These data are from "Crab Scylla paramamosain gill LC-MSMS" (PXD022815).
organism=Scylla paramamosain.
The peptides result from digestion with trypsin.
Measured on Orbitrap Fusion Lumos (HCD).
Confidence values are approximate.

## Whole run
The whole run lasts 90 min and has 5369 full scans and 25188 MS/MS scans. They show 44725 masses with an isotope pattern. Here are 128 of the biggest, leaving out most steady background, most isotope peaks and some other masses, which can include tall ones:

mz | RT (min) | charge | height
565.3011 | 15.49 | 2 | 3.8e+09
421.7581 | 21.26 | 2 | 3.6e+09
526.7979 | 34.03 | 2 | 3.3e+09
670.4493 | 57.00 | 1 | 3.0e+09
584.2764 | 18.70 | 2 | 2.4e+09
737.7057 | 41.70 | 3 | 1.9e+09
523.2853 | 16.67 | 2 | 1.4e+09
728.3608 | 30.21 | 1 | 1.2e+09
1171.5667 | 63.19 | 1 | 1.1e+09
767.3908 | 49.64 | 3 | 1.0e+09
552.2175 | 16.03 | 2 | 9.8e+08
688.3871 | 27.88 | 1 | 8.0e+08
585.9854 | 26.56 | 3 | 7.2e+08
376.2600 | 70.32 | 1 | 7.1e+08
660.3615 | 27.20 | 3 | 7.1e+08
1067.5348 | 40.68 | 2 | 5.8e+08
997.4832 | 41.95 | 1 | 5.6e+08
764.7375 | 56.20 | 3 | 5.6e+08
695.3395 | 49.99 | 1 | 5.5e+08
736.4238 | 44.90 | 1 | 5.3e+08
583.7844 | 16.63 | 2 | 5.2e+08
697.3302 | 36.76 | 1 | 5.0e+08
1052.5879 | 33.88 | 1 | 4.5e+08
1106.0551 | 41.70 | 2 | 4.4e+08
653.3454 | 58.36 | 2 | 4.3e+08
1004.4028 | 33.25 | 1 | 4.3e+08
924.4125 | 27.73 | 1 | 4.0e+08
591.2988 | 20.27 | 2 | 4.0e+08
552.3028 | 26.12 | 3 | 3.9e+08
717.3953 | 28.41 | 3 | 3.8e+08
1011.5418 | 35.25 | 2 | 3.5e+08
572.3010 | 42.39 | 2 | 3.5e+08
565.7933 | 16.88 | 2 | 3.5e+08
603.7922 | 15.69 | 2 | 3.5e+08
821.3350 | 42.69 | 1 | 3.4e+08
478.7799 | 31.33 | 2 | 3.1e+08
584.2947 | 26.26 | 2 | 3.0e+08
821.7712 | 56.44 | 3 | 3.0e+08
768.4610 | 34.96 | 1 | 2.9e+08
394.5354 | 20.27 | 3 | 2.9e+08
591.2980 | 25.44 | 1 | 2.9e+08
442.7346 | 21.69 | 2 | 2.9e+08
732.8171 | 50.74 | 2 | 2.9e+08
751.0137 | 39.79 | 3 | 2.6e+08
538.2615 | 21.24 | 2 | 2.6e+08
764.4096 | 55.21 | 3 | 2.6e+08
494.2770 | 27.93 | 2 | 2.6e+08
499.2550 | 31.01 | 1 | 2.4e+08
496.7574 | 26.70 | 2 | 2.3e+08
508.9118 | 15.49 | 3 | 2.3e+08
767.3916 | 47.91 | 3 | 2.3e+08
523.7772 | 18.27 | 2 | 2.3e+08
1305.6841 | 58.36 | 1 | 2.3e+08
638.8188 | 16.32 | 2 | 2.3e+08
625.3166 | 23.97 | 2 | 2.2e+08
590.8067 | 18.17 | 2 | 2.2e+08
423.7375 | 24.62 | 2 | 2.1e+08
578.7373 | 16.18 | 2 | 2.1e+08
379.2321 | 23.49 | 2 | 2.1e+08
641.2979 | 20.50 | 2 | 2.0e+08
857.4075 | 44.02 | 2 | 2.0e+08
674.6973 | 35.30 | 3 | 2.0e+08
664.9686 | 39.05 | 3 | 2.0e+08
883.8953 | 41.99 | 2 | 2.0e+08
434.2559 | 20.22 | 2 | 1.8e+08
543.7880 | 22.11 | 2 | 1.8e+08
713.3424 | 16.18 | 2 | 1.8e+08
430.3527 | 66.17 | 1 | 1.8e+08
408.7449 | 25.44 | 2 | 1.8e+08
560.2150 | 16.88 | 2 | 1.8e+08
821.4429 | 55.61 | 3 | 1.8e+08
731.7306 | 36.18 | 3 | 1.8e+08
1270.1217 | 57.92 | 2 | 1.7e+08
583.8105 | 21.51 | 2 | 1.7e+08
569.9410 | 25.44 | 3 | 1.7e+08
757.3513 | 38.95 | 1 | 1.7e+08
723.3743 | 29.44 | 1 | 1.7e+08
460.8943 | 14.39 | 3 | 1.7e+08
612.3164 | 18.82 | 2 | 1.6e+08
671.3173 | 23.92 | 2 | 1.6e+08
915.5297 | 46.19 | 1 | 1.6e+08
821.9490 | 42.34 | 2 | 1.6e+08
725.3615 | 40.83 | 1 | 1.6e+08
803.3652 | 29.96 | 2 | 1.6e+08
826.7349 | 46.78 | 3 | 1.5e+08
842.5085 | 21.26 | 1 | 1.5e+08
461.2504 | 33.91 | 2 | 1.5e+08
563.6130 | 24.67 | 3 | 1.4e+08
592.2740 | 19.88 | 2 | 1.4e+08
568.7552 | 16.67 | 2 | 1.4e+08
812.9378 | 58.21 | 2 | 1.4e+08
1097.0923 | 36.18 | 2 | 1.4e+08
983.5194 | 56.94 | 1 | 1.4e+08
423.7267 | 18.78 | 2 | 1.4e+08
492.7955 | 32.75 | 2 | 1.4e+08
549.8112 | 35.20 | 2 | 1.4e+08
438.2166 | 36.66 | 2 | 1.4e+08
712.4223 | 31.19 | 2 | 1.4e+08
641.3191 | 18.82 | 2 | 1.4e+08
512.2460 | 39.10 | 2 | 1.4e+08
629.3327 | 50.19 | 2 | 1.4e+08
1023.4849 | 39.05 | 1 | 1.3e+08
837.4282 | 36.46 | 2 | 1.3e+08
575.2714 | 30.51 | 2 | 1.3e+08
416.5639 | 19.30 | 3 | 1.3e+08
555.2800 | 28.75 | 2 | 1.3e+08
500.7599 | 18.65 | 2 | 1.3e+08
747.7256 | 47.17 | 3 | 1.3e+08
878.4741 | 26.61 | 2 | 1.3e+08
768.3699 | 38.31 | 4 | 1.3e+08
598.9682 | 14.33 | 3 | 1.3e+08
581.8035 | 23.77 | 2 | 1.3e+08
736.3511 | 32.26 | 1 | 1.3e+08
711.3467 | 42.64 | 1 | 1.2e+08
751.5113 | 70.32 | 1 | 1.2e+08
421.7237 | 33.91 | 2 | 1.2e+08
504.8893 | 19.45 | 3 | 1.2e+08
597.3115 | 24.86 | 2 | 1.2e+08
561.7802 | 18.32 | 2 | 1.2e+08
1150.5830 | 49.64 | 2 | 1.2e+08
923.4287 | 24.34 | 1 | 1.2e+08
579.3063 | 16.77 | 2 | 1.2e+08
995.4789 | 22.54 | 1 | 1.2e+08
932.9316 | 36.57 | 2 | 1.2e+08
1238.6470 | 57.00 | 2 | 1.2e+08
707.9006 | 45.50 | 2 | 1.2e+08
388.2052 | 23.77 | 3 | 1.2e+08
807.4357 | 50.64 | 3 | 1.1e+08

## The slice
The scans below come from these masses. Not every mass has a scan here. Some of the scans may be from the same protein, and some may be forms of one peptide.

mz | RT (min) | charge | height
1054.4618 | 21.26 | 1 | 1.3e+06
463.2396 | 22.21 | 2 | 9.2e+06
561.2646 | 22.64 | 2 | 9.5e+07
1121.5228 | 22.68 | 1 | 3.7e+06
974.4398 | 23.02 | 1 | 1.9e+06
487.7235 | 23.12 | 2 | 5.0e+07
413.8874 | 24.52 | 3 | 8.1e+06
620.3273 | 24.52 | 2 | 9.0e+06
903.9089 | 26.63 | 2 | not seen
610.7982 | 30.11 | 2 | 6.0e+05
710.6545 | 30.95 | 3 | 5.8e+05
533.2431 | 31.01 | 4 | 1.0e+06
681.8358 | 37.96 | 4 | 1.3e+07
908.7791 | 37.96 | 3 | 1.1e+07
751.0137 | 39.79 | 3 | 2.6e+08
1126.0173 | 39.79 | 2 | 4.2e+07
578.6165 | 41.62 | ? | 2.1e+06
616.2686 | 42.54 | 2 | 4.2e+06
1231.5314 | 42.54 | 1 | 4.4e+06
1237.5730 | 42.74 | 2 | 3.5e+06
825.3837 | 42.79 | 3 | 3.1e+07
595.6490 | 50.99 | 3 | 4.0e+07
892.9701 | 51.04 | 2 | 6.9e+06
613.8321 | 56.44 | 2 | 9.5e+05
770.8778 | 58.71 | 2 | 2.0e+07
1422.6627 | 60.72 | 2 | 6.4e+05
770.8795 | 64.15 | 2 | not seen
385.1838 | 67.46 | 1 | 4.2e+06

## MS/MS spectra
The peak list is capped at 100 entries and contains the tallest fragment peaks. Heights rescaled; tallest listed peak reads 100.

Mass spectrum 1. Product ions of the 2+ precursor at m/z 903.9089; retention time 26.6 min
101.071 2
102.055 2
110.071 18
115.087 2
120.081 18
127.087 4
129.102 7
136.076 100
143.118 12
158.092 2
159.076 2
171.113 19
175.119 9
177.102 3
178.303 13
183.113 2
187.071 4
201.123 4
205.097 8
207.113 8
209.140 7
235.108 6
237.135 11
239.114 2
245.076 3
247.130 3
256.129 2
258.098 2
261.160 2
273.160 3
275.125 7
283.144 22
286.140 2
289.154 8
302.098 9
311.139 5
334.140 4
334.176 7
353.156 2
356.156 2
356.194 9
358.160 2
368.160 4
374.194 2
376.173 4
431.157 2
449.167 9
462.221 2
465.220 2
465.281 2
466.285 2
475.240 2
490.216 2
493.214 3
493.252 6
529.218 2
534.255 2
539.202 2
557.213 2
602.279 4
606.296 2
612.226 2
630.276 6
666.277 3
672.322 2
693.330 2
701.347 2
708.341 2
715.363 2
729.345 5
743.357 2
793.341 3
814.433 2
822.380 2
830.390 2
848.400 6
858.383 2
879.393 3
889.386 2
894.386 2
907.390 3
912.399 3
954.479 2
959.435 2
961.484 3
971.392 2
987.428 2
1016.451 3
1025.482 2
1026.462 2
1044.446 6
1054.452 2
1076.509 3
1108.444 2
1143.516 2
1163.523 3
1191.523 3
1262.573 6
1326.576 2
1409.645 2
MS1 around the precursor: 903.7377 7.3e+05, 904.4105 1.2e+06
Peptide: VAYFGEDIGM[Oxidation]NTHHVT
Conf.: fairly high
Protein: Hemocyanin subunit 1 (A0A0U1ZVT9)
Annotation:
* 102.055 = y1-18
* 110.071 = imm(H)
* 120.081 = imm(F)
* 136.076 = imm(Y)
* 143.118 = a2
* 159.076 = int(GE-28)
* 171.113 = b2
* 177.102 = int(FG-28)
* 187.071 = int(GE)
* 201.123 = y2-18
* 205.097 = int(FG)
* 207.113 = int(AY-28)
* 209.140 = int(HV-28)
* 235.108 = int(AY)
* 237.135 = int(HV)
* 239.114 = int(TH)
* 245.076 = int(ED)
* 247.130 = int(HH-28)
* 275.125 = int(HH)
* 283.144 = int(YF-28)
* 286.140 = int(DIG)
* 302.098 = int(GED)
* 311.139 = int(YF)
* 334.140 = int(FGE)
* 334.176 = b3
* 353.156 = int(NTH)
* 356.194 = y3
* 358.160 = int(EDI)
* 368.160 = int(YFG)
* 374.194 = int(HHV)
* 376.173 = int(THH)
* 449.167 = int(FGED)
* 475.240 = y4-18
* 490.216 = int(NTHH)
* 493.252 = y4
* 708.341 = y6
* 848.400 = y8-64
* 894.386 = y8-18
* 912.399 = y8
* 961.484 = y9-64
* 1025.482 = y9
* 1076.509 = y10-64
* 1262.573 = y12-64
* 1326.576 = y12
* 1409.645 = y13-64

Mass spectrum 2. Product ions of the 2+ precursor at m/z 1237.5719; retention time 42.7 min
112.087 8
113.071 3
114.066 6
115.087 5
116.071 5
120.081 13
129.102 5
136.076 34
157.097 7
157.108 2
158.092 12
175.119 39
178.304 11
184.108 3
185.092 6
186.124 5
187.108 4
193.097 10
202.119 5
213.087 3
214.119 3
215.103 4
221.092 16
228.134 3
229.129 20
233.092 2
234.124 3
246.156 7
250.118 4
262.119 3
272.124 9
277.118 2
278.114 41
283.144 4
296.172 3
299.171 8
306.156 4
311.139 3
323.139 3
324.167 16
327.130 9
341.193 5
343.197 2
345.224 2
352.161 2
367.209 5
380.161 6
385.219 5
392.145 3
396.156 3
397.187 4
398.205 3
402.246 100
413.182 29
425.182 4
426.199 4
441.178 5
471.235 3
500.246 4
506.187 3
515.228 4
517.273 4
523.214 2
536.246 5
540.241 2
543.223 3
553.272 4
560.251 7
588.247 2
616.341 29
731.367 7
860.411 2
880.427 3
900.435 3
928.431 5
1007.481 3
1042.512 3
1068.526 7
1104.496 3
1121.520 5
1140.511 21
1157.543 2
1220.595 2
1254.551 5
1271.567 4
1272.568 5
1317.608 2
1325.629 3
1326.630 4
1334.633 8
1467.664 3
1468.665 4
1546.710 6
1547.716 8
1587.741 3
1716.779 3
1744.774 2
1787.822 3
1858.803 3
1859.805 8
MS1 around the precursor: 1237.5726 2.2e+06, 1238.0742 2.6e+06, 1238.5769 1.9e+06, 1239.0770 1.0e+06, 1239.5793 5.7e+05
Peptide: YGGYFPSRPDNVNFEDVDGVAR
Conf.: high
Protein: Hemocyanin subunit 1 (A0A0U1ZVT9)
Annotation:
* 112.087 = imm(R-17)
* 120.081 = imm(F)
* 129.102 = int(GV-28)
* 136.076 = imm(Y)
* 157.097 = int(GV)
* 157.108 = y1-18
* 158.092 = y1-17
* 175.119 = y1
* 185.092 = int(PS)
* 186.124 = int(NV-28)
* 187.108 = int(DV-28)
* 193.097 = a2
* 213.087 = int(PD)
* 214.119 = int(NV)
* 215.103 = int(DV)
* 221.092 = b2
* 228.134 = int(GVA)
* 229.129 = y2-17
* 234.124 = int(NF-28)
* 246.156 = y2
* 250.118 = a3
* 262.119 = int(NF)
* 272.124 = int(VDG)
* 277.118 = int(FE)
* 278.114 = b3
* 283.144 = int(YF-28)
* 311.139 = int(YF)
* 327.130 = int(PDN)
* 341.193 = int(PSR)
* 345.224 = y3
* 385.219 = y4-17
* 392.145 = int(FED)
* 402.246 = y4
* 413.182 = a4
* 425.182 = int(GGYF)
* 426.199 = int(PDNV)
* 441.178 = b4
* 500.246 = y5-17
* 506.187 = int(NFED)
* 517.273 = y5
* 540.241 = int(PDNVN)
* 553.272 = int(PSRPD)
* 560.251 = a5
* 588.247 = b5
* 616.341 = y6
* 731.367 = y7
* 860.411 = y8
* 900.435 = a8
* 928.431 = b8
* 1007.481 = y9
* 1104.496 = y10-17
* 1121.520 = y10
* 1140.511 = b10
* 1220.595 = y11
* 1254.551 = b11
* 1317.608 = y12-17
* 1334.633 = y12
* 1467.664 = b13
* 1468.665 = b13 13C
* 1546.710 = y14
* 1547.716 = y14 13C
* 1858.803 = b16

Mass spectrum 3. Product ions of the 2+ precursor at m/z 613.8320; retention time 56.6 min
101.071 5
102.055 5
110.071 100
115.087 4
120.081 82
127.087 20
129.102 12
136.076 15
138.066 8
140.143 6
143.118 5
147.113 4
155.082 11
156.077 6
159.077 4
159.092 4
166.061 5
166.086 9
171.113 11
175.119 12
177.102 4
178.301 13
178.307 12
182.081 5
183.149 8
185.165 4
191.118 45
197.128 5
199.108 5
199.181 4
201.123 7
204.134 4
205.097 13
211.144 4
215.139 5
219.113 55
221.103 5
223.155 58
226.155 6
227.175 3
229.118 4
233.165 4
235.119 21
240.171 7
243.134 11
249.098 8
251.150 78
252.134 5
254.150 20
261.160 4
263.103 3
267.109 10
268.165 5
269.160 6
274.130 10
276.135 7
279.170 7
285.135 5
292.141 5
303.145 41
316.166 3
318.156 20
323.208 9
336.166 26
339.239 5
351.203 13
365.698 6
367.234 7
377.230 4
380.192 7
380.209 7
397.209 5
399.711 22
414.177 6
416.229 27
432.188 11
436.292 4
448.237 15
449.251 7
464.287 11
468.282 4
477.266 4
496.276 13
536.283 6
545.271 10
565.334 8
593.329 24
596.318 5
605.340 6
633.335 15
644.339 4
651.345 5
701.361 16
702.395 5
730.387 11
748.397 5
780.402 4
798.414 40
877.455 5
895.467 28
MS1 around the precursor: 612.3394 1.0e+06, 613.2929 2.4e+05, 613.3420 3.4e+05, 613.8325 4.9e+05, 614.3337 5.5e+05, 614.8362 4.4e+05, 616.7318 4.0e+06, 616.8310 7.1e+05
Peptide: FALPPGVLEHF
Conf.: high
Protein: Hemocyanin subunit 1 (A0A0U1ZVT9)
Annotation:
* 102.055 = imm(E)
* 110.071 = imm(H)
* 120.081 = imm(F)
* 166.086 = y1
* 191.118 = a2
* 219.113 = b2
* 252.134 = int(PPG)
* 254.150 = int(PGV)
* 285.135 = y2-18
* 303.145 = y2
* 351.203 = int(PPGV)
* 367.234 = int(PGVL)
* 380.192 = int(LEH)
* 399.711 = y7^2+
* 414.177 = y3-18
* 432.188 = y3
* 448.237 = y8^2+
* 464.287 = int(PPGVL)
* 496.276 = int(PGVLE)
* 545.271 = y4
* 593.329 = int(PPGVLE)
* 633.335 = int(PGVLEH)
* 644.339 = y5
* 701.361 = y6
* 780.402 = y7-18
* 798.414 = y7
* 877.455 = y8-18
* 895.467 = y8

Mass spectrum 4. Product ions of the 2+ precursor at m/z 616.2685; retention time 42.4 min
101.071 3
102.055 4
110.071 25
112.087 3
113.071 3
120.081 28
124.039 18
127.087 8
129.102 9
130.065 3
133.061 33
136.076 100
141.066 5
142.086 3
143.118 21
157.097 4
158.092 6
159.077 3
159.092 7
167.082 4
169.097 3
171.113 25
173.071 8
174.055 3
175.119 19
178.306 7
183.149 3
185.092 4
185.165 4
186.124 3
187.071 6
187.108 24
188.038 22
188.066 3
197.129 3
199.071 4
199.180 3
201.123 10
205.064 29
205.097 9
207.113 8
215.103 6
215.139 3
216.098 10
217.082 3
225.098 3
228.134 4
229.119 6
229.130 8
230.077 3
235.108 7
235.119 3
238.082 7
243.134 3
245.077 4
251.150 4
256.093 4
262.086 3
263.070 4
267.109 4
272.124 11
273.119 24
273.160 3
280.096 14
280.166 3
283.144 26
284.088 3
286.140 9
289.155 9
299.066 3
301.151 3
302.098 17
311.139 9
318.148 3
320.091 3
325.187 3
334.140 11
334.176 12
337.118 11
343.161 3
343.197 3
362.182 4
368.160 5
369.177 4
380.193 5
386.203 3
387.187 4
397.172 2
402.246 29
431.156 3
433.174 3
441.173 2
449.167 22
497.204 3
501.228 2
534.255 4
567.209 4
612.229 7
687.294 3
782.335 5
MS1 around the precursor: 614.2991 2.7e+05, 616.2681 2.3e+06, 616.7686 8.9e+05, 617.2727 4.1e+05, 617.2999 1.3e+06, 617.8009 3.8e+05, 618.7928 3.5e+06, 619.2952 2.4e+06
Compared with scan 1, this peptide measures about 575.28 Da lighter. Shared peaks include scan 1's b2 and b3. Moved by the same mass: scan 1's y6 to 133.061 (y1 here), y8 to 337.118 (y3 here).
Peptide: VAYFGEDIGM[Oxidation]N
Conf.: high
Protein: Hemocyanin subunit 1 (A0A0U1ZVT9)
Annotation:
* 102.055 = imm(E)
* 120.081 = imm(F)
* 133.061 = y1
* 136.076 = imm(Y)
* 143.118 = a2
* 171.113 = b2
* 216.098 = y2-64
* 262.086 = y2-18
* 263.070 = y2-17
* 273.119 = y3-64
* 280.096 = y2
* 284.088 = int(GED-18)
* 286.140 = int(DIG)
* 302.098 = int(GED)
* 318.148 = int(IGM[Oxidation])
* 320.091 = y3-17
* 334.140 = int(FGE)
* 334.176 = b3
* 337.118 = y3
* 368.160 = int(YFG)
* 386.203 = y4-64
* 433.174 = y4-17
* 449.167 = int(FGED)
* 497.204 = int(YFGE)
* 501.228 = y5-64
* 687.294 = y7-64
* 782.335 = b7

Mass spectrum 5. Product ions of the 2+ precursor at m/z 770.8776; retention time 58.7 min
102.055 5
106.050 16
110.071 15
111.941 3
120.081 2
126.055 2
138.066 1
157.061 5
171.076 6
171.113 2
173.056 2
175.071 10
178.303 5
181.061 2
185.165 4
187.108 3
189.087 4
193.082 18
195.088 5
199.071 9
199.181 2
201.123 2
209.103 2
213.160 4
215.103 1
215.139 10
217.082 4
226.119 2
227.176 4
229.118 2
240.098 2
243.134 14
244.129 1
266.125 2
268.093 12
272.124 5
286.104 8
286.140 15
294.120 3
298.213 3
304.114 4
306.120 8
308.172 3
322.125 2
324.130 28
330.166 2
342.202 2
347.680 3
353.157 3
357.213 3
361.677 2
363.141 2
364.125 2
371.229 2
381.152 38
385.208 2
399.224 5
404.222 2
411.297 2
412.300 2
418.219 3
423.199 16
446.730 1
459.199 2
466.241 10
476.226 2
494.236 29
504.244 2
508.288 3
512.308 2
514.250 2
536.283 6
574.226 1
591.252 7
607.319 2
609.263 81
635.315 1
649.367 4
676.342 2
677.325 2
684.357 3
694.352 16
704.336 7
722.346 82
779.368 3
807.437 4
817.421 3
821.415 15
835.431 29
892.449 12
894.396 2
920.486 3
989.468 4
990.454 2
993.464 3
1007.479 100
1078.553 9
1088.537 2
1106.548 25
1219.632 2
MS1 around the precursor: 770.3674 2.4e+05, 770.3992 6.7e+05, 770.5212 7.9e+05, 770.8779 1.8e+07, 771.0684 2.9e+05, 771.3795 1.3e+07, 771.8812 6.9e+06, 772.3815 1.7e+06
Peptide: DAHGIDILGDVIESS
Conf.: high
Protein: Hemocyanin subunit 1 (A0A0U1ZVT9)
Annotation:
* 102.055 = imm(E)
* 106.050 = y1
* 110.071 = imm(H)
* 171.113 = int(GI)
* 173.056 = int(GD)
* 175.071 = y2-18
* 185.165 = int(VI-28)
* 187.108 = int(DV-28)
* 189.087 = int(ES-28)
* 193.082 = y2
* 195.088 = int(HG)
* 199.071 = int(ES-18)
* 199.181 = int(IL-28)
* 201.123 = int(ID-28)
* 209.103 = int(AH)
* 213.160 = int(VI)
* 215.103 = int(DV)
* 215.139 = int(IE-28)
* 217.082 = int(ES)
* 227.176 = int(IL)
* 229.118 = int(ID)
* 243.134 = int(IE)
* 266.125 = int(AHG)
* 272.124 = int(GDV)
* 286.140 = int(GID)
* 304.114 = y3-18
* 306.120 = b3-18
* 308.172 = int(HGI)
* 322.125 = y3
* 324.130 = b3
* 330.166 = int(IES)
* 342.202 = int(IDI)
* 353.157 = a4
* 361.677 = b7^2+
* 363.141 = b4-18
* 381.152 = b4
* 385.208 = int(LGDV)
* 399.224 = int(GIDI)
* 418.219 = b8^2+
* 423.199 = int(HGID)
* 446.730 = b9^2+
* 466.241 = a5
* 476.226 = b5-18
* 494.236 = b5
* 504.244 = b10^2+
* 591.252 = b6-18
* 609.263 = b6
* 694.352 = a7
* 704.336 = b7-18
* 722.346 = b7
* 807.437 = a8
* 817.421 = b8-18
* 835.431 = b8
* 892.449 = b9
* 989.468 = b10-18
* 1007.479 = b10
* 1078.553 = a11
* 1088.537 = b11-18
* 1106.548 = b11
* 1219.632 = b12

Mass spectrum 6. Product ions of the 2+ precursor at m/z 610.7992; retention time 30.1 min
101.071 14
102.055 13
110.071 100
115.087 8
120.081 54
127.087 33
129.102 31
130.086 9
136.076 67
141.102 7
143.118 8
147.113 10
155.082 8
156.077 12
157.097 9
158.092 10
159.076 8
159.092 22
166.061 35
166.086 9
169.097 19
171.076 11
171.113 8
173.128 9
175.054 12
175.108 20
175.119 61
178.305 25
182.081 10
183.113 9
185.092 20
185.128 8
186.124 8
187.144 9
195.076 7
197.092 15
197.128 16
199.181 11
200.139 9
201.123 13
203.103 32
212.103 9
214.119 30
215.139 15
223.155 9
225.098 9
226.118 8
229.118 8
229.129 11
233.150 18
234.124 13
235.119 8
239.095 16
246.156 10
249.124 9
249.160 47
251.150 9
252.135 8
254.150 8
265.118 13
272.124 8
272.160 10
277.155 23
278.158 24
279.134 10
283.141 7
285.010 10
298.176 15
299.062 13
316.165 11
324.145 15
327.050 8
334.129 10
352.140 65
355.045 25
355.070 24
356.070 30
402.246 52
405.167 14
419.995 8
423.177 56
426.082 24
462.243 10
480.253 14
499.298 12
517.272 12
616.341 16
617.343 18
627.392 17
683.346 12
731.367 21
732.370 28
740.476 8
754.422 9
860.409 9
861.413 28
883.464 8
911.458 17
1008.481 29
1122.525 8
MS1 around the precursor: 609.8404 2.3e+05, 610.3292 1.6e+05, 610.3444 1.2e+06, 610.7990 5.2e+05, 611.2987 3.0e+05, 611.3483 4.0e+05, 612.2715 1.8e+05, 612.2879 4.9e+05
Relative to scan 2, this peptide measures about 1253.55 Da lighter. Shared peaks include scan 2's y1, y2, y4, y5, y6, y7 and y8. Shifted by that mass: that scan's b13 to 214.119 (b2 here).
Peptide: VNFEDVDGVAR
Conf.: high
Protein: Hemocyanin subunit 1 (A0A0U1ZVT9)
Annotation:
* 102.055 = imm(E)
* 120.081 = imm(F)
* 158.092 = y1-17
* 175.119 = y1
* 186.124 = a2
* 197.092 = b2-17
* 214.119 = b2
* 229.129 = y2-17
* 246.156 = y2
* 402.246 = y4
* 517.272 = y5
* 616.341 = y6
* 731.367 = y7
* 860.409 = y8

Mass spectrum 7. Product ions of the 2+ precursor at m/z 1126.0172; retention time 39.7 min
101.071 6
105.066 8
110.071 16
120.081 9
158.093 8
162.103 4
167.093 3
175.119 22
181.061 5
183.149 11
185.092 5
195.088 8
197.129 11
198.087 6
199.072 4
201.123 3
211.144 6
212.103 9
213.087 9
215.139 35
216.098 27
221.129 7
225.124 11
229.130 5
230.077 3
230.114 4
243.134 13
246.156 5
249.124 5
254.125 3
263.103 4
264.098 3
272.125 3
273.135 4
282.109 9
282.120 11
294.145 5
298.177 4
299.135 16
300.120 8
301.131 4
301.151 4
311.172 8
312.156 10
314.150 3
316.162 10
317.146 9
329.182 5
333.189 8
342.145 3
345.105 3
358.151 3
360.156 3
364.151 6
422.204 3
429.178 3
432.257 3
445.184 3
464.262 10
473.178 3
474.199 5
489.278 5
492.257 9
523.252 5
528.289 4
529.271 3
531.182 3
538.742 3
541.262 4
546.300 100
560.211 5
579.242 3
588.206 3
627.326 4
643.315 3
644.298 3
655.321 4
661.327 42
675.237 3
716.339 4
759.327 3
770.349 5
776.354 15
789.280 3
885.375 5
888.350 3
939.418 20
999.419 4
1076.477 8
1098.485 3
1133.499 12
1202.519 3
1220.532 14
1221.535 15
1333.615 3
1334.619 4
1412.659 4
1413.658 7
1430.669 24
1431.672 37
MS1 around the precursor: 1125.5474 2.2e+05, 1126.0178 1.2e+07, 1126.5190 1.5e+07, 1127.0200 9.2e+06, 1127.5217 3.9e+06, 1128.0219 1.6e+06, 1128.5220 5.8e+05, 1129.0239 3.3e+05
Peptide: ELSQTFDPLSGHYDDGGVSAR
Conf.: high
Protein: Hemocyanin subunit 1 (A0A0U1ZVT9)
Annotation:
* 101.071 = imm(Q)
* 110.071 = imm(H)
* 120.081 = imm(F)
* 158.093 = y1-17
* 167.093 = int(GH-28)
* 175.119 = y1
* 183.149 = int(PL-28)
* 185.092 = int(DP-28)
* 195.088 = int(GH)
* 198.087 = int(SQ-18)
* 201.123 = int(LS)
* 211.144 = int(PL)
* 212.103 = int(QT-18)
* 213.087 = int(DP)
* 215.139 = a2
* 216.098 = int(SQ)
* 221.129 = int(TF-28)
* 225.124 = b2-18
* 229.130 = y2-17
* 230.077 = int(DGG)
* 230.114 = int(QT)
* 243.134 = b2
* 246.156 = y2
* 249.124 = int(TF)
* 263.103 = int(FD)
* 273.135 = int(HY-28)
* 282.120 = int(SGH)
* 298.177 = int(PLS)
* 299.135 = int(SQT-18)
* 301.131 = int(HY)
* 301.151 = int(GGVS)
* 311.172 = int(LSQ-18)
* 312.156 = b3-18
* 316.162 = y3-17
* 317.146 = int(SQT)
* 329.182 = int(LSQ)
* 333.189 = y3
* 345.105 = int(DDGG)
* 358.151 = int(GHY)
* 360.156 = int(FDP)
* 364.151 = int(TFD)
* 432.257 = y4
* 445.184 = int(SGHY)
* 473.178 = int(GHYD)
* 489.278 = y5
* 492.257 = int(PLSGH)
* 528.289 = y6-18
* 529.271 = y6-17
* 531.182 = int(HYDD)
* 538.742 = y10^2+
* 541.262 = b5-18
* 546.300 = y6
* 643.315 = y7-18
* 644.298 = y7-17
* 655.321 = int(PLSGHY)
* 661.327 = y7
* 759.327 = y8-17
* 776.354 = y8
* 939.418 = y9
* 1076.477 = y10
* 1133.499 = y11
* 1202.519 = y12-18
* 1220.532 = y12
* 1221.535 = y12 13C
* 1333.615 = y13
* 1334.619 = y13 13C
* 1412.659 = y14-18
* 1430.669 = y14
* 1431.672 = y14 13C

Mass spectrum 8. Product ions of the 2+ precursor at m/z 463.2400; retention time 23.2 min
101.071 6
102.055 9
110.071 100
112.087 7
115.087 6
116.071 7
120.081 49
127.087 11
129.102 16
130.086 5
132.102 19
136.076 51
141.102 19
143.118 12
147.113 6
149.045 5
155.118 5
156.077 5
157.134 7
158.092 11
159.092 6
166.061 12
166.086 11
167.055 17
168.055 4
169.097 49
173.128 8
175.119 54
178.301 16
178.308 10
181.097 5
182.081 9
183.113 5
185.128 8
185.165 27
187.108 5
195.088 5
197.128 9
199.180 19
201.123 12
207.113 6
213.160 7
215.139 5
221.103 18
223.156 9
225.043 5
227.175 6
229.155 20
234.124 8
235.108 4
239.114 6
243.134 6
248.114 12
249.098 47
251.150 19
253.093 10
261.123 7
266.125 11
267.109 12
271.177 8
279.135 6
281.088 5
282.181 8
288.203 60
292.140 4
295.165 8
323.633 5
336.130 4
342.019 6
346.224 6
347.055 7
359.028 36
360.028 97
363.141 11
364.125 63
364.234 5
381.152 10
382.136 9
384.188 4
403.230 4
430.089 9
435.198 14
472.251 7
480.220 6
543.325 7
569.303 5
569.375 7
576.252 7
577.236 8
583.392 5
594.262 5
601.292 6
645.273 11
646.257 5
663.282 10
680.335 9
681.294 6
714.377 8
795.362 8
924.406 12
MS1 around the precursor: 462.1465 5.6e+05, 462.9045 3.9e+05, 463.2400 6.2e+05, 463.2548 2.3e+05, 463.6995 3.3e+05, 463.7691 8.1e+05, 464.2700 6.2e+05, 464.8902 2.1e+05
Peptide: QHDVNSIL
Conf.: high
Protein: Hemocyanin subunit 1 (A0A0U1ZVT9)
Annotation:
* 101.071 = a1
* 110.071 = imm(H)
* 132.102 = y1
* 227.175 = y2-18
* 248.114 = b2-18
* 249.098 = b2-17
* 266.125 = b2
* 363.141 = b3-18
* 364.125 = b3-17
* 381.152 = b3
* 480.220 = b4
* 576.252 = b5-18
* 577.236 = b5-17
* 594.262 = b5
* 663.282 = b6-18
* 681.294 = b6

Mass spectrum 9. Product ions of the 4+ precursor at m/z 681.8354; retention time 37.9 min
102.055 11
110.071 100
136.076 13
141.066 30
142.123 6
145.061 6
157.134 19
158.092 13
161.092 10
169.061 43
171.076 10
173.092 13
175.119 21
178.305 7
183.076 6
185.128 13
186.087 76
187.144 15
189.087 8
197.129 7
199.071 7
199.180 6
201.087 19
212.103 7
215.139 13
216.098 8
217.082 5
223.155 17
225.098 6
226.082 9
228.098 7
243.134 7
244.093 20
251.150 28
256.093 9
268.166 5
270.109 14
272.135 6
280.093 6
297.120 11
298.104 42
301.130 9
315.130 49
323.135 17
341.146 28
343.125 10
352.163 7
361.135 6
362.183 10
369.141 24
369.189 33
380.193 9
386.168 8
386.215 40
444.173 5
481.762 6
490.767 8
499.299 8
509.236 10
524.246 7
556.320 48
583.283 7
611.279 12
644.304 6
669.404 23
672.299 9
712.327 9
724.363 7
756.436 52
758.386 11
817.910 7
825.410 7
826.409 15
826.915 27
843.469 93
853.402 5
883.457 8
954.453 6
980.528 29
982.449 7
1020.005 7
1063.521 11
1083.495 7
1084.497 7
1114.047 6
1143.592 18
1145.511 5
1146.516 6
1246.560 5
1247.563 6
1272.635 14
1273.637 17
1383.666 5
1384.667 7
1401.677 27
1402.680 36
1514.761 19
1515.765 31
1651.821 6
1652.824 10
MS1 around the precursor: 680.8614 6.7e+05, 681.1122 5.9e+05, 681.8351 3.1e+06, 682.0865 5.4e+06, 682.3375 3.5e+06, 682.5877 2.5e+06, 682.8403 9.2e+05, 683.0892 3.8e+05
Peptide: ANEALTSGSELHLEEYHSSLGLPNR
Conf.: high
Protein: a variant or close relative of Hemocyanin subunit 1 (A0A0U1ZVT9)
Annotation:
* 102.055 = imm(E)
* 110.071 = imm(H)
* 136.076 = imm(Y)
* 145.061 = int(SG)
* 157.134 = int(AL-28)
* 158.092 = a2
* 161.092 = int(TS-28)
* 169.061 = b2-17
* 171.076 = int(TS-18)
* 173.092 = int(EA-28)
* 175.119 = y1
* 183.076 = int(EA-18)
* 185.128 = int(AL)
* 186.087 = b2
* 187.144 = int(LT-28)
* 189.087 = int(TS)
* 197.129 = int(LT-18)
* 199.071 = int(SE-18)
* 201.087 = int(EA)
* 212.103 = int(PN)
* 215.139 = int(LT)
* 216.098 = int(NE-28)
* 217.082 = int(SE)
* 223.155 = int(LH-28)
* 225.098 = int(HS)
* 226.082 = int(NE-18)
* 243.134 = int(EL)
* 244.093 = int(NE)
* 251.150 = int(LH)
* 268.166 = int(GLP)
* 272.135 = y2-17
* 297.120 = b3-18
* 298.104 = b3-17
* 301.130 = int(YH)
* 315.130 = b3
* 361.135 = int(SGSE)
* 362.183 = int(ELH-18)
* 369.141 = b4-17
* 369.189 = y3-17
* 380.193 = int(ELH)
* 386.168 = b4
* 386.215 = y3
* 481.762 = y9-18^2+
* 490.767 = y9^2+
* 499.299 = y4
* 509.236 = int(HLEE)
* 556.320 = y5
* 669.404 = y6
* 756.436 = y7
* 826.409 = y14^2+
* 826.915 = y14^2+ 13C
* 843.469 = y8
* 980.528 = y9
* 1143.592 = y10
* 1272.635 = y11
* 1273.637 = y11 13C
* 1383.666 = y12-18
* 1384.667 = y12-18 13C
* 1401.677 = y12
* 1402.680 = y12 13C
* 1514.761 = y13
* 1515.765 = y13 13C
* 1651.821 = y14
* 1652.824 = y14 13C

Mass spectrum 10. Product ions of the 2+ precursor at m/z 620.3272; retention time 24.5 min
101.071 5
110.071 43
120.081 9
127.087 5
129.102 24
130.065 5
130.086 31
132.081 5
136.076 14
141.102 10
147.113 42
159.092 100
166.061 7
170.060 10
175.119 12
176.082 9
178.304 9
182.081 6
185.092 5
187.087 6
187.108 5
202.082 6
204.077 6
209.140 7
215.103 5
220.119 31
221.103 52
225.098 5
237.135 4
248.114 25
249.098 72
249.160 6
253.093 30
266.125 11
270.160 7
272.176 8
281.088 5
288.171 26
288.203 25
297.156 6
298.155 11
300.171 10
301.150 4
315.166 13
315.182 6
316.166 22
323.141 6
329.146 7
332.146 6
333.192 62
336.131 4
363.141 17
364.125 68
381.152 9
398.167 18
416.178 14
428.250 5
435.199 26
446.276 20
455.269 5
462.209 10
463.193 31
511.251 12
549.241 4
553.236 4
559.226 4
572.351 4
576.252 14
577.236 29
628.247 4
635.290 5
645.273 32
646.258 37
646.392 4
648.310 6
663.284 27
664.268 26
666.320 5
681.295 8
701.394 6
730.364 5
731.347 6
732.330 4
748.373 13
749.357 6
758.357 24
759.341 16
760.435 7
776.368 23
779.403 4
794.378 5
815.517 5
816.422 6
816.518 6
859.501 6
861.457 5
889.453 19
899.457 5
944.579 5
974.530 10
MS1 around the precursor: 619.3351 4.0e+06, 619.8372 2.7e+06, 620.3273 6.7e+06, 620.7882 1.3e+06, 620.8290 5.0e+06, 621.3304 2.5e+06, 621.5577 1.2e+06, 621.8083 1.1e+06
Compared with scan 8, this peptide measures about 314.17 Da heavier. The peaks in common include scan 8's b2, b3 and b6. Moved by the same mass: that scan's b4 to 794.378 (b7 here), y1 to 446.276 (y3 here).
Peptide: QHDVNSILWK
Conf.: high
Protein: Hemocyanin subunit 1 (A0A0U1ZVT9)
Annotation:
* 101.071 = a1
* 110.071 = imm(H)
* 129.102 = y1-18
* 130.086 = y1-17
* 147.113 = y1
* 159.092 = imm(W)
* 187.108 = int(DV-28)
* 202.082 = int(NS)
* 215.103 = int(DV)
* 225.098 = int(HD-28)
* 248.114 = b2-18
* 249.098 = b2-17
* 253.093 = int(HD)
* 266.125 = b2
* 272.176 = int(LW-28)
* 297.156 = int(NSI-18)
* 300.171 = int(LW)
* 301.150 = int(VNS)
* 315.166 = int(NSI)
* 315.182 = y2-18
* 316.166 = y2-17
* 329.146 = int(DVN)
* 332.146 = b6-18^2+
* 333.192 = y2
* 363.141 = b3-18
* 364.125 = b3-17
* 381.152 = b3
* 416.178 = int(DVNS)
* 428.250 = int(NSIL)
* 446.276 = y3
* 462.209 = b4-18
* 463.193 = b4-17
* 576.252 = b5-18
* 577.236 = b5-17
* 646.392 = y5
* 663.284 = b6-18
* 664.268 = b6-17
* 681.295 = b6
* 760.435 = y6
* 776.368 = b7-18
* 794.378 = b7
* 859.501 = y7
* 889.453 = b8-18
* 974.530 = y8

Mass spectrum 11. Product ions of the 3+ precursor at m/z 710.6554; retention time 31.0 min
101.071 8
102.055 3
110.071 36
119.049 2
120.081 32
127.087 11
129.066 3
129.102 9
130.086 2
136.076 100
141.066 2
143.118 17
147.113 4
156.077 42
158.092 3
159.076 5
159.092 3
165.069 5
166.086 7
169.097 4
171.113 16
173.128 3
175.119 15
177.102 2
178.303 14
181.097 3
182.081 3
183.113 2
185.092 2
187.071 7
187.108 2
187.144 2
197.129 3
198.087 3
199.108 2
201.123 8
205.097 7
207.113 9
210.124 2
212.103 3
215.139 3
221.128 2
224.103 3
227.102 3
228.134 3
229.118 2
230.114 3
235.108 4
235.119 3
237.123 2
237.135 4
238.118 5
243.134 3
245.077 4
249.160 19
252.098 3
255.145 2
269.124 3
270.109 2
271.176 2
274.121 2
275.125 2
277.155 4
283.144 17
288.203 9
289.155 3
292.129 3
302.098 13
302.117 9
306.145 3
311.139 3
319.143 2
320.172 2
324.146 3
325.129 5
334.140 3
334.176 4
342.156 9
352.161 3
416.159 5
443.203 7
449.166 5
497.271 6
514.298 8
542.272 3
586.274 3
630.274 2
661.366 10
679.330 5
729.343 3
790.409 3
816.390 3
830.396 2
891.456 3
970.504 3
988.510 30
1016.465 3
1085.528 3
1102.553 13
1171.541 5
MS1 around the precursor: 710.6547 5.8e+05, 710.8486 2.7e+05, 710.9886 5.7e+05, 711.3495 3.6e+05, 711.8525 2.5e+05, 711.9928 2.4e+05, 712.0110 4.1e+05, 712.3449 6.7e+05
Against scan 1, the neutral mass is about 323.14 Da heavier. Shared peaks include that scan's b2 and b3. Moved by the same mass: scan 1's y3 to 679.330 (y5 here), y4 to 816.390 (y6 here).
Peptide: VAYFGEDIGM[Oxidation]NTHHVTWH
Conf.: fairly high
Protein: Hemocyanin subunit 1 (A0A0U1ZVT9)
Annotation:
* 102.055 = imm(E)
* 110.071 = imm(H)
* 120.081 = imm(F)
* 136.076 = imm(Y)
* 143.118 = a2
* 156.077 = y1
* 159.092 = imm(W)
* 171.113 = b2
* 302.098 = int(GED)
* 324.146 = y2-18
* 334.140 = int(FGE)
* 334.176 = b3
* 342.156 = y2
* 443.203 = y3
* 449.166 = int(FGED)
* 542.272 = y4
* 679.330 = y5
* 816.390 = y6
* 1171.541 = y10-64

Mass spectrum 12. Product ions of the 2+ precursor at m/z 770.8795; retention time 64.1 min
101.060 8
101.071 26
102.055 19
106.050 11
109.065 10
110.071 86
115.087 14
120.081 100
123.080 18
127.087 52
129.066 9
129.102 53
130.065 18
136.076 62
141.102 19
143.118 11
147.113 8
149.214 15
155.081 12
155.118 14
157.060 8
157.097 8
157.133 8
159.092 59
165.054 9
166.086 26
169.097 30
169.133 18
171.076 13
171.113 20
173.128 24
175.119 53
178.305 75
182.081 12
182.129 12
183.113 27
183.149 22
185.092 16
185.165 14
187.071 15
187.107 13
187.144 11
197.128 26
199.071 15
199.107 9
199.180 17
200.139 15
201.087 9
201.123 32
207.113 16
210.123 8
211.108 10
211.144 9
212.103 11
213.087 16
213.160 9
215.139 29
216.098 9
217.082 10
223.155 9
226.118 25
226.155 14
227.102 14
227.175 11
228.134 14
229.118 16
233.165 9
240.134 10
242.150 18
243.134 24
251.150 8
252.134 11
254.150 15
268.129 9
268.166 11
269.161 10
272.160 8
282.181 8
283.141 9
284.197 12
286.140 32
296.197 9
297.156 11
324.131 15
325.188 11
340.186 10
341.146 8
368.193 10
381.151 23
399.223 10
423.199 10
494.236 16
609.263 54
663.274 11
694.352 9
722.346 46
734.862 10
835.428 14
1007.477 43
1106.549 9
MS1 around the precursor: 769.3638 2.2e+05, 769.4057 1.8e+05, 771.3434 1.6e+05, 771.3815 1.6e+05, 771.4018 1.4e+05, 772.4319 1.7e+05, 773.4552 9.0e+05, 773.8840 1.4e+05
Same precursor as scan 5, but 5 min later. The peaks in common include that scan's b4, b5, b6, b7, b8, b10, b11 and y1.
Peptide: DAHGIDILGDVIESS
Conf.: high
Protein: Hemocyanin subunit 1 (A0A0U1ZVT9)
Annotation:
* 102.055 = imm(E)
* 106.050 = y1
* 110.071 = imm(H)
* 187.071 = b2
* 324.131 = b3
* 381.151 = b4
* 494.236 = b5
* 609.263 = b6
* 694.352 = a7
* 722.346 = b7
* 835.428 = b8
* 1007.477 = b10
* 1106.549 = b11

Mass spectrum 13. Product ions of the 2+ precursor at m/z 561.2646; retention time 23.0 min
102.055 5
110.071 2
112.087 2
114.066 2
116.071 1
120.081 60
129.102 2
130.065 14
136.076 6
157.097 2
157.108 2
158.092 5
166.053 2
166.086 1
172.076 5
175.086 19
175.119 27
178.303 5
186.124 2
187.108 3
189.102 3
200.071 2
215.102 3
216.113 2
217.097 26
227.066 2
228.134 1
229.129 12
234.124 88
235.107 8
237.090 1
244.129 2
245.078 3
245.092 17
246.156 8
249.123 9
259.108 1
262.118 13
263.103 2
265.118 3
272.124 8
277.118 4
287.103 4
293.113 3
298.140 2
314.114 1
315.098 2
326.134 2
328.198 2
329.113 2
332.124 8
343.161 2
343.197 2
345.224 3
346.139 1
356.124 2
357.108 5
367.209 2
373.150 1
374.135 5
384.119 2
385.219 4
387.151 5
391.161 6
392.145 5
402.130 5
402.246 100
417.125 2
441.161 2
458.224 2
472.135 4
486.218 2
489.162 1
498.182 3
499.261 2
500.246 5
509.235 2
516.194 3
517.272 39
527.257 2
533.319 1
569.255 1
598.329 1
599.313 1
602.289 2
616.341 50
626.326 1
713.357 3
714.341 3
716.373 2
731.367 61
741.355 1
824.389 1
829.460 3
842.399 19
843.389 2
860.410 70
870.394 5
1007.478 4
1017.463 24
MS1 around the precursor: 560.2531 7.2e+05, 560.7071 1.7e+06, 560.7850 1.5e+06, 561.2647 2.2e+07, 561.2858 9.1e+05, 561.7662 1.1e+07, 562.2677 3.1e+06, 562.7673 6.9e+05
Compared with scan 6, the neutral mass is about 99.07 Da lighter. Shared peaks include scan 6's y1, y2, y4, y5, y6, y7 and y8.
Peptide: NFEDVDGVAR
Conf.: high
Protein: Hemocyanin subunit 1 (A0A0U1ZVT9)
Annotation:
* 102.055 = imm(E)
* 112.087 = imm(R-17)
* 120.081 = imm(F)
* 129.102 = int(GV-28)
* 157.097 = int(GV)
* 157.108 = y1-18
* 158.092 = y1-17
* 175.119 = y1
* 187.108 = int(DV-28)
* 215.102 = int(DV)
* 227.066 = int(ED-18)
* 228.134 = int(GVA)
* 229.129 = y2-17
* 234.124 = a2
* 245.078 = int(ED)
* 245.092 = b2-17
* 246.156 = y2
* 249.123 = int(FE-28)
* 259.108 = int(FE-18)
* 262.118 = b2
* 272.124 = int(VDG)
* 277.118 = int(FE)
* 328.198 = y3-17
* 343.161 = int(DGVA)
* 345.224 = y3
* 373.150 = b3-18
* 374.135 = b3-17
* 385.219 = y4-17
* 387.151 = int(DVDG)
* 391.161 = b3
* 392.145 = int(FED)
* 402.246 = y4
* 489.162 = b4-17
* 499.261 = y5-18
* 500.246 = y5-17
* 517.272 = y5
* 598.329 = y6-18
* 599.313 = y6-17
* 616.341 = y6
* 713.357 = y7-18
* 714.341 = y7-17
* 731.367 = y7
* 842.399 = y8-18
* 843.389 = y8-17
* 860.410 = y8
* 1007.478 = y9

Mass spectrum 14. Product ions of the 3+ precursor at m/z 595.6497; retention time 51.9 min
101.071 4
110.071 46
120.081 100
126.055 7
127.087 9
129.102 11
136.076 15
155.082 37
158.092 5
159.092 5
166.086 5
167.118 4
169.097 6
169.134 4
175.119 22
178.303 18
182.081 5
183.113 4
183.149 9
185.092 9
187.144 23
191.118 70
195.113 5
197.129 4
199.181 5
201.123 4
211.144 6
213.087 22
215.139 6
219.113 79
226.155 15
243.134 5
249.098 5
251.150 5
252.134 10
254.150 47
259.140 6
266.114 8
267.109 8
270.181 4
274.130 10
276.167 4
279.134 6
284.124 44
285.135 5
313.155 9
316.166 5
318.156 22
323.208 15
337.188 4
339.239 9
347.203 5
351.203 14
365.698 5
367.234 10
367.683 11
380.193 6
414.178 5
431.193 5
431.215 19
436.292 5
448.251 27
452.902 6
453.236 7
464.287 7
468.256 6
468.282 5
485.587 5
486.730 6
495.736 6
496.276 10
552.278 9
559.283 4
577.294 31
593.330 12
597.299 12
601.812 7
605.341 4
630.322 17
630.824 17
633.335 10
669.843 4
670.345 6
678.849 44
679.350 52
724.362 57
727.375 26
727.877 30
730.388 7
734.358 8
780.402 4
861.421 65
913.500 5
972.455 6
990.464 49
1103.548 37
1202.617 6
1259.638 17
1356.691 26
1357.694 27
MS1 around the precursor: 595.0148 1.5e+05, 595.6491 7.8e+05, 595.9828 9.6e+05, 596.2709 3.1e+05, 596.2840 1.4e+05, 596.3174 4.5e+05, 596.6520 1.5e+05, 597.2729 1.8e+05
Compared with scan 3, this peptide measures about 558.28 Da heavier. Recurring here: scan 3's b2. Shifted by that mass: scan 3's y1 to 724.362 (y6 here), y2 to 861.421 (y7 here), y3 to 990.464 (y8 here), y4 to 1103.548 (y9 here), y5 to 1202.617 (y10 here).
Peptide: FALPPGVLEHFETATR
Conf.: high
Protein: Hemocyanin subunit 1 (A0A0U1ZVT9)
Annotation:
* 110.071 = imm(H)
* 120.081 = imm(F)
* 127.087 = int(PG-28)
* 155.082 = int(PG)
* 158.092 = y1-17
* 167.118 = int(PP-28)
* 175.119 = y1
* 183.149 = int(LP-28)
* 191.118 = a2
* 195.113 = int(PP)
* 211.144 = int(LP)
* 215.139 = int(LE-28)
* 219.113 = b2
* 243.134 = int(LE)
* 249.098 = int(EH-18)
* 252.134 = int(PPG)
* 254.150 = int(PGV)
* 259.140 = y2-17
* 267.109 = int(EH)
* 270.181 = int(GVL)
* 276.167 = y2
* 285.135 = int(HF)
* 347.203 = y3
* 351.203 = int(PPGV)
* 367.234 = int(PGVL)
* 380.193 = int(LEH)
* 414.178 = int(EHF)
* 431.215 = y7^2+
* 448.251 = y4
* 464.287 = int(PPGVL)
* 486.730 = y8-18^2+
* 495.736 = y8^2+
* 496.276 = int(PGVLE)
* 552.278 = y9^2+
* 559.283 = y5-18
* 577.294 = y5
* 593.330 = int(PPGVLE)
* 601.812 = y10^2+
* 630.322 = y11^2+
* 630.824 = y11^2+ 13C
* 633.335 = int(PGVLEH)
* 669.843 = y12-18^2+
* 670.345 = y12-18^2+ 13C
* 678.849 = y12^2+
* 679.350 = y12^2+ 13C
* 724.362 = y6
* 727.375 = y13^2+
* 727.877 = y13^2+ 13C
* 861.421 = y7
* 972.455 = y8-18
* 990.464 = y8
* 1103.548 = y9
* 1202.617 = y10
* 1259.638 = y11
* 1356.691 = y12
* 1357.694 = y12 13C

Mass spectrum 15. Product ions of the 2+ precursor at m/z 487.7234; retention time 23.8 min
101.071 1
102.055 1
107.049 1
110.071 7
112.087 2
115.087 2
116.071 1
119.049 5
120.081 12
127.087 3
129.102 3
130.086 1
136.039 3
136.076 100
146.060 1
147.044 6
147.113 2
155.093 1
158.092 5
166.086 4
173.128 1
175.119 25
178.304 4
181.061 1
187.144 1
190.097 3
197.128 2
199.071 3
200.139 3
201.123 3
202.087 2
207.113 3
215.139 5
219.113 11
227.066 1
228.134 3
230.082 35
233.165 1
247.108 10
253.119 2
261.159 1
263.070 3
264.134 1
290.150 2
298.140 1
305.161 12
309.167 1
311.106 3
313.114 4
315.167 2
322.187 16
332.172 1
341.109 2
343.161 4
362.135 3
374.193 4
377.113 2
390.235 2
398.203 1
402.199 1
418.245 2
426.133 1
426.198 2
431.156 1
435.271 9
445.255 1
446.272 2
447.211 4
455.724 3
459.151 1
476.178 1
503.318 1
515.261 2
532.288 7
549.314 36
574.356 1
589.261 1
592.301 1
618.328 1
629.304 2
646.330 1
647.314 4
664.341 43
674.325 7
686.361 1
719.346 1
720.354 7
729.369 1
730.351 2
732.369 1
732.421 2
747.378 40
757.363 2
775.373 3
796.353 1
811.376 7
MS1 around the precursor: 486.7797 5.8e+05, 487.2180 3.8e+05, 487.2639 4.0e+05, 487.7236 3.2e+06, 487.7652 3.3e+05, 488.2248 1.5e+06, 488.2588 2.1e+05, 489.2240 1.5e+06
Peptide: YM[Oxidation]DNIFR
Conf.: high
Protein: Hemocyanin subunit 1 (A0A0U1ZVT9)
Annotation:
* 112.087 = imm(R-17)
* 120.081 = imm(F)
* 136.076 = imm(Y)
* 158.092 = y1-17
* 175.119 = y1
* 200.139 = int(NI-28)
* 228.134 = int(NI)
* 233.165 = int(IF-28)
* 247.108 = b2-64
* 261.159 = int(IF)
* 263.070 = int(M[Oxidation]D)
* 305.161 = y2-17
* 311.106 = b2
* 322.187 = y2
* 343.161 = int(DNI)
* 362.135 = b3-64
* 377.113 = int(M[Oxidation]DN)
* 418.245 = y3-17
* 426.133 = b3
* 435.271 = y3
* 455.724 = precursor-64^2+
* 476.178 = b4-64
* 532.288 = y4-17
* 549.314 = y4
* 589.261 = b5-64
* 646.330 = y5-18
* 647.314 = y5-17
* 664.341 = y5
* 747.378 = y6-64
* 811.376 = y6

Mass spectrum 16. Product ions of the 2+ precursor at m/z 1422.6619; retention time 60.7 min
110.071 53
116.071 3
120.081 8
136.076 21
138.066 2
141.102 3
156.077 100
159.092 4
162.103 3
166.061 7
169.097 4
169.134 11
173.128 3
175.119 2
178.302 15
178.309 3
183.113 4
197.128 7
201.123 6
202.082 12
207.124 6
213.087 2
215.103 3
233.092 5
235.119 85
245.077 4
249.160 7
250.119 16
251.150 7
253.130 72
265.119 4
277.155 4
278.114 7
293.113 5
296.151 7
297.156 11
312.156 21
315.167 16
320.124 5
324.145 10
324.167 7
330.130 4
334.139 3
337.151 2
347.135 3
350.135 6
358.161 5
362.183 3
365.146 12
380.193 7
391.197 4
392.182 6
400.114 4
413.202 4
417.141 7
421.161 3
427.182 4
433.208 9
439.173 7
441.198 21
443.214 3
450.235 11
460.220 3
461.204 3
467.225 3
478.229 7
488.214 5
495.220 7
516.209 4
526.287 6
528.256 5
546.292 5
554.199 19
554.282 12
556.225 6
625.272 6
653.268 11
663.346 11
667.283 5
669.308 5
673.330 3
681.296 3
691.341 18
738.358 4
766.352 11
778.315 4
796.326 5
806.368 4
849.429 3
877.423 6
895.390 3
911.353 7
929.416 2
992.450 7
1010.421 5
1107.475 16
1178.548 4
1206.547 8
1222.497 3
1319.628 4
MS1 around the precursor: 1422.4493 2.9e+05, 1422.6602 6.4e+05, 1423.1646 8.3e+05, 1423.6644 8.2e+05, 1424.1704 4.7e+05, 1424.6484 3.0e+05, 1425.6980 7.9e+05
Peptide: unknown

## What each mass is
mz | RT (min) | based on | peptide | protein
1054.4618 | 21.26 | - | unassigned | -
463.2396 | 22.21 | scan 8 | QHDVNSIL | Hemocyanin subunit 1 (A0A0U1ZVT9)
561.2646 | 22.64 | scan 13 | NFEDVDGVAR | Hemocyanin subunit 1 (A0A0U1ZVT9)
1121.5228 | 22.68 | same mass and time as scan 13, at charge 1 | NFEDVDGVAR | Hemocyanin subunit 1 (A0A0U1ZVT9)
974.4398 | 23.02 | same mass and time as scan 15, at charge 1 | YM[Oxidation]DNIFR | Hemocyanin subunit 1 (A0A0U1ZVT9)
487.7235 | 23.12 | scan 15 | YM[Oxidation]DNIFR | Hemocyanin subunit 1 (A0A0U1ZVT9)
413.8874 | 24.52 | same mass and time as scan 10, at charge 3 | QHDVNSILWK | Hemocyanin subunit 1 (A0A0U1ZVT9)
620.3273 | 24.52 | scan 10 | QHDVNSILWK | Hemocyanin subunit 1 (A0A0U1ZVT9)
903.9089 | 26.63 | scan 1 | VAYFGEDIGM[Oxidation]NTHHVT | Hemocyanin subunit 1 (A0A0U1ZVT9)
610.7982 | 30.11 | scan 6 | VNFEDVDGVAR | Hemocyanin subunit 1 (A0A0U1ZVT9)
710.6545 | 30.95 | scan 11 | VAYFGEDIGM[Oxidation]NTHHVTWH | Hemocyanin subunit 1 (A0A0U1ZVT9)
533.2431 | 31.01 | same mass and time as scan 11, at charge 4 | VAYFGEDIGM[Oxidation]NTHHVTWH | Hemocyanin subunit 1 (A0A0U1ZVT9)
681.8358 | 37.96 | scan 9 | ANEALTSGSELHLEEYHSSLGLPNR | a variant or close relative of Hemocyanin subunit 1 (A0A0U1ZVT9)
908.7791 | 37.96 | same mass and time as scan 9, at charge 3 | ANEALTSGSELHLEEYHSSLGLPNR | a variant or close relative of Hemocyanin subunit 1 (A0A0U1ZVT9)
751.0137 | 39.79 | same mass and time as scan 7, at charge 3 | ELSQTFDPLSGHYDDGGVSAR | Hemocyanin subunit 1 (A0A0U1ZVT9)
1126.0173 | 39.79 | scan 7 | ELSQTFDPLSGHYDDGGVSAR | Hemocyanin subunit 1 (A0A0U1ZVT9)
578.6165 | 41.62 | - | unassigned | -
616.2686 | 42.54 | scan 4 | VAYFGEDIGM[Oxidation]N | Hemocyanin subunit 1 (A0A0U1ZVT9)
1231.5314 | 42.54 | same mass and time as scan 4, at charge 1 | VAYFGEDIGM[Oxidation]N | Hemocyanin subunit 1 (A0A0U1ZVT9)
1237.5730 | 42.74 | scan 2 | YGGYFPSRPDNVNFEDVDGVAR | Hemocyanin subunit 1 (A0A0U1ZVT9)
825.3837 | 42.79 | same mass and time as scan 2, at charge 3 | YGGYFPSRPDNVNFEDVDGVAR | Hemocyanin subunit 1 (A0A0U1ZVT9)
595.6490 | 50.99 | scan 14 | FALPPGVLEHFETATR | Hemocyanin subunit 1 (A0A0U1ZVT9)
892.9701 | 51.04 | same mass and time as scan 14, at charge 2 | FALPPGVLEHFETATR | Hemocyanin subunit 1 (A0A0U1ZVT9)
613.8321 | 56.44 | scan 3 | FALPPGVLEHF | Hemocyanin subunit 1 (A0A0U1ZVT9)
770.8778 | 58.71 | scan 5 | DAHGIDILGDVIESS | Hemocyanin subunit 1 (A0A0U1ZVT9)
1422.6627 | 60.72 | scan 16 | unassigned | -
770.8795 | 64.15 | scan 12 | DAHGIDILGDVIESS | Hemocyanin subunit 1 (A0A0U1ZVT9)
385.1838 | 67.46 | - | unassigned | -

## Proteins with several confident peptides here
- Scans 1, 2, 3, 4, 5, 6, 7, 8, 9, 10, 11, 12, 13, 14 and 15: 14 peptides of Hemocyanin subunit 1 (A0A0U1ZVT9) or of its close relatives.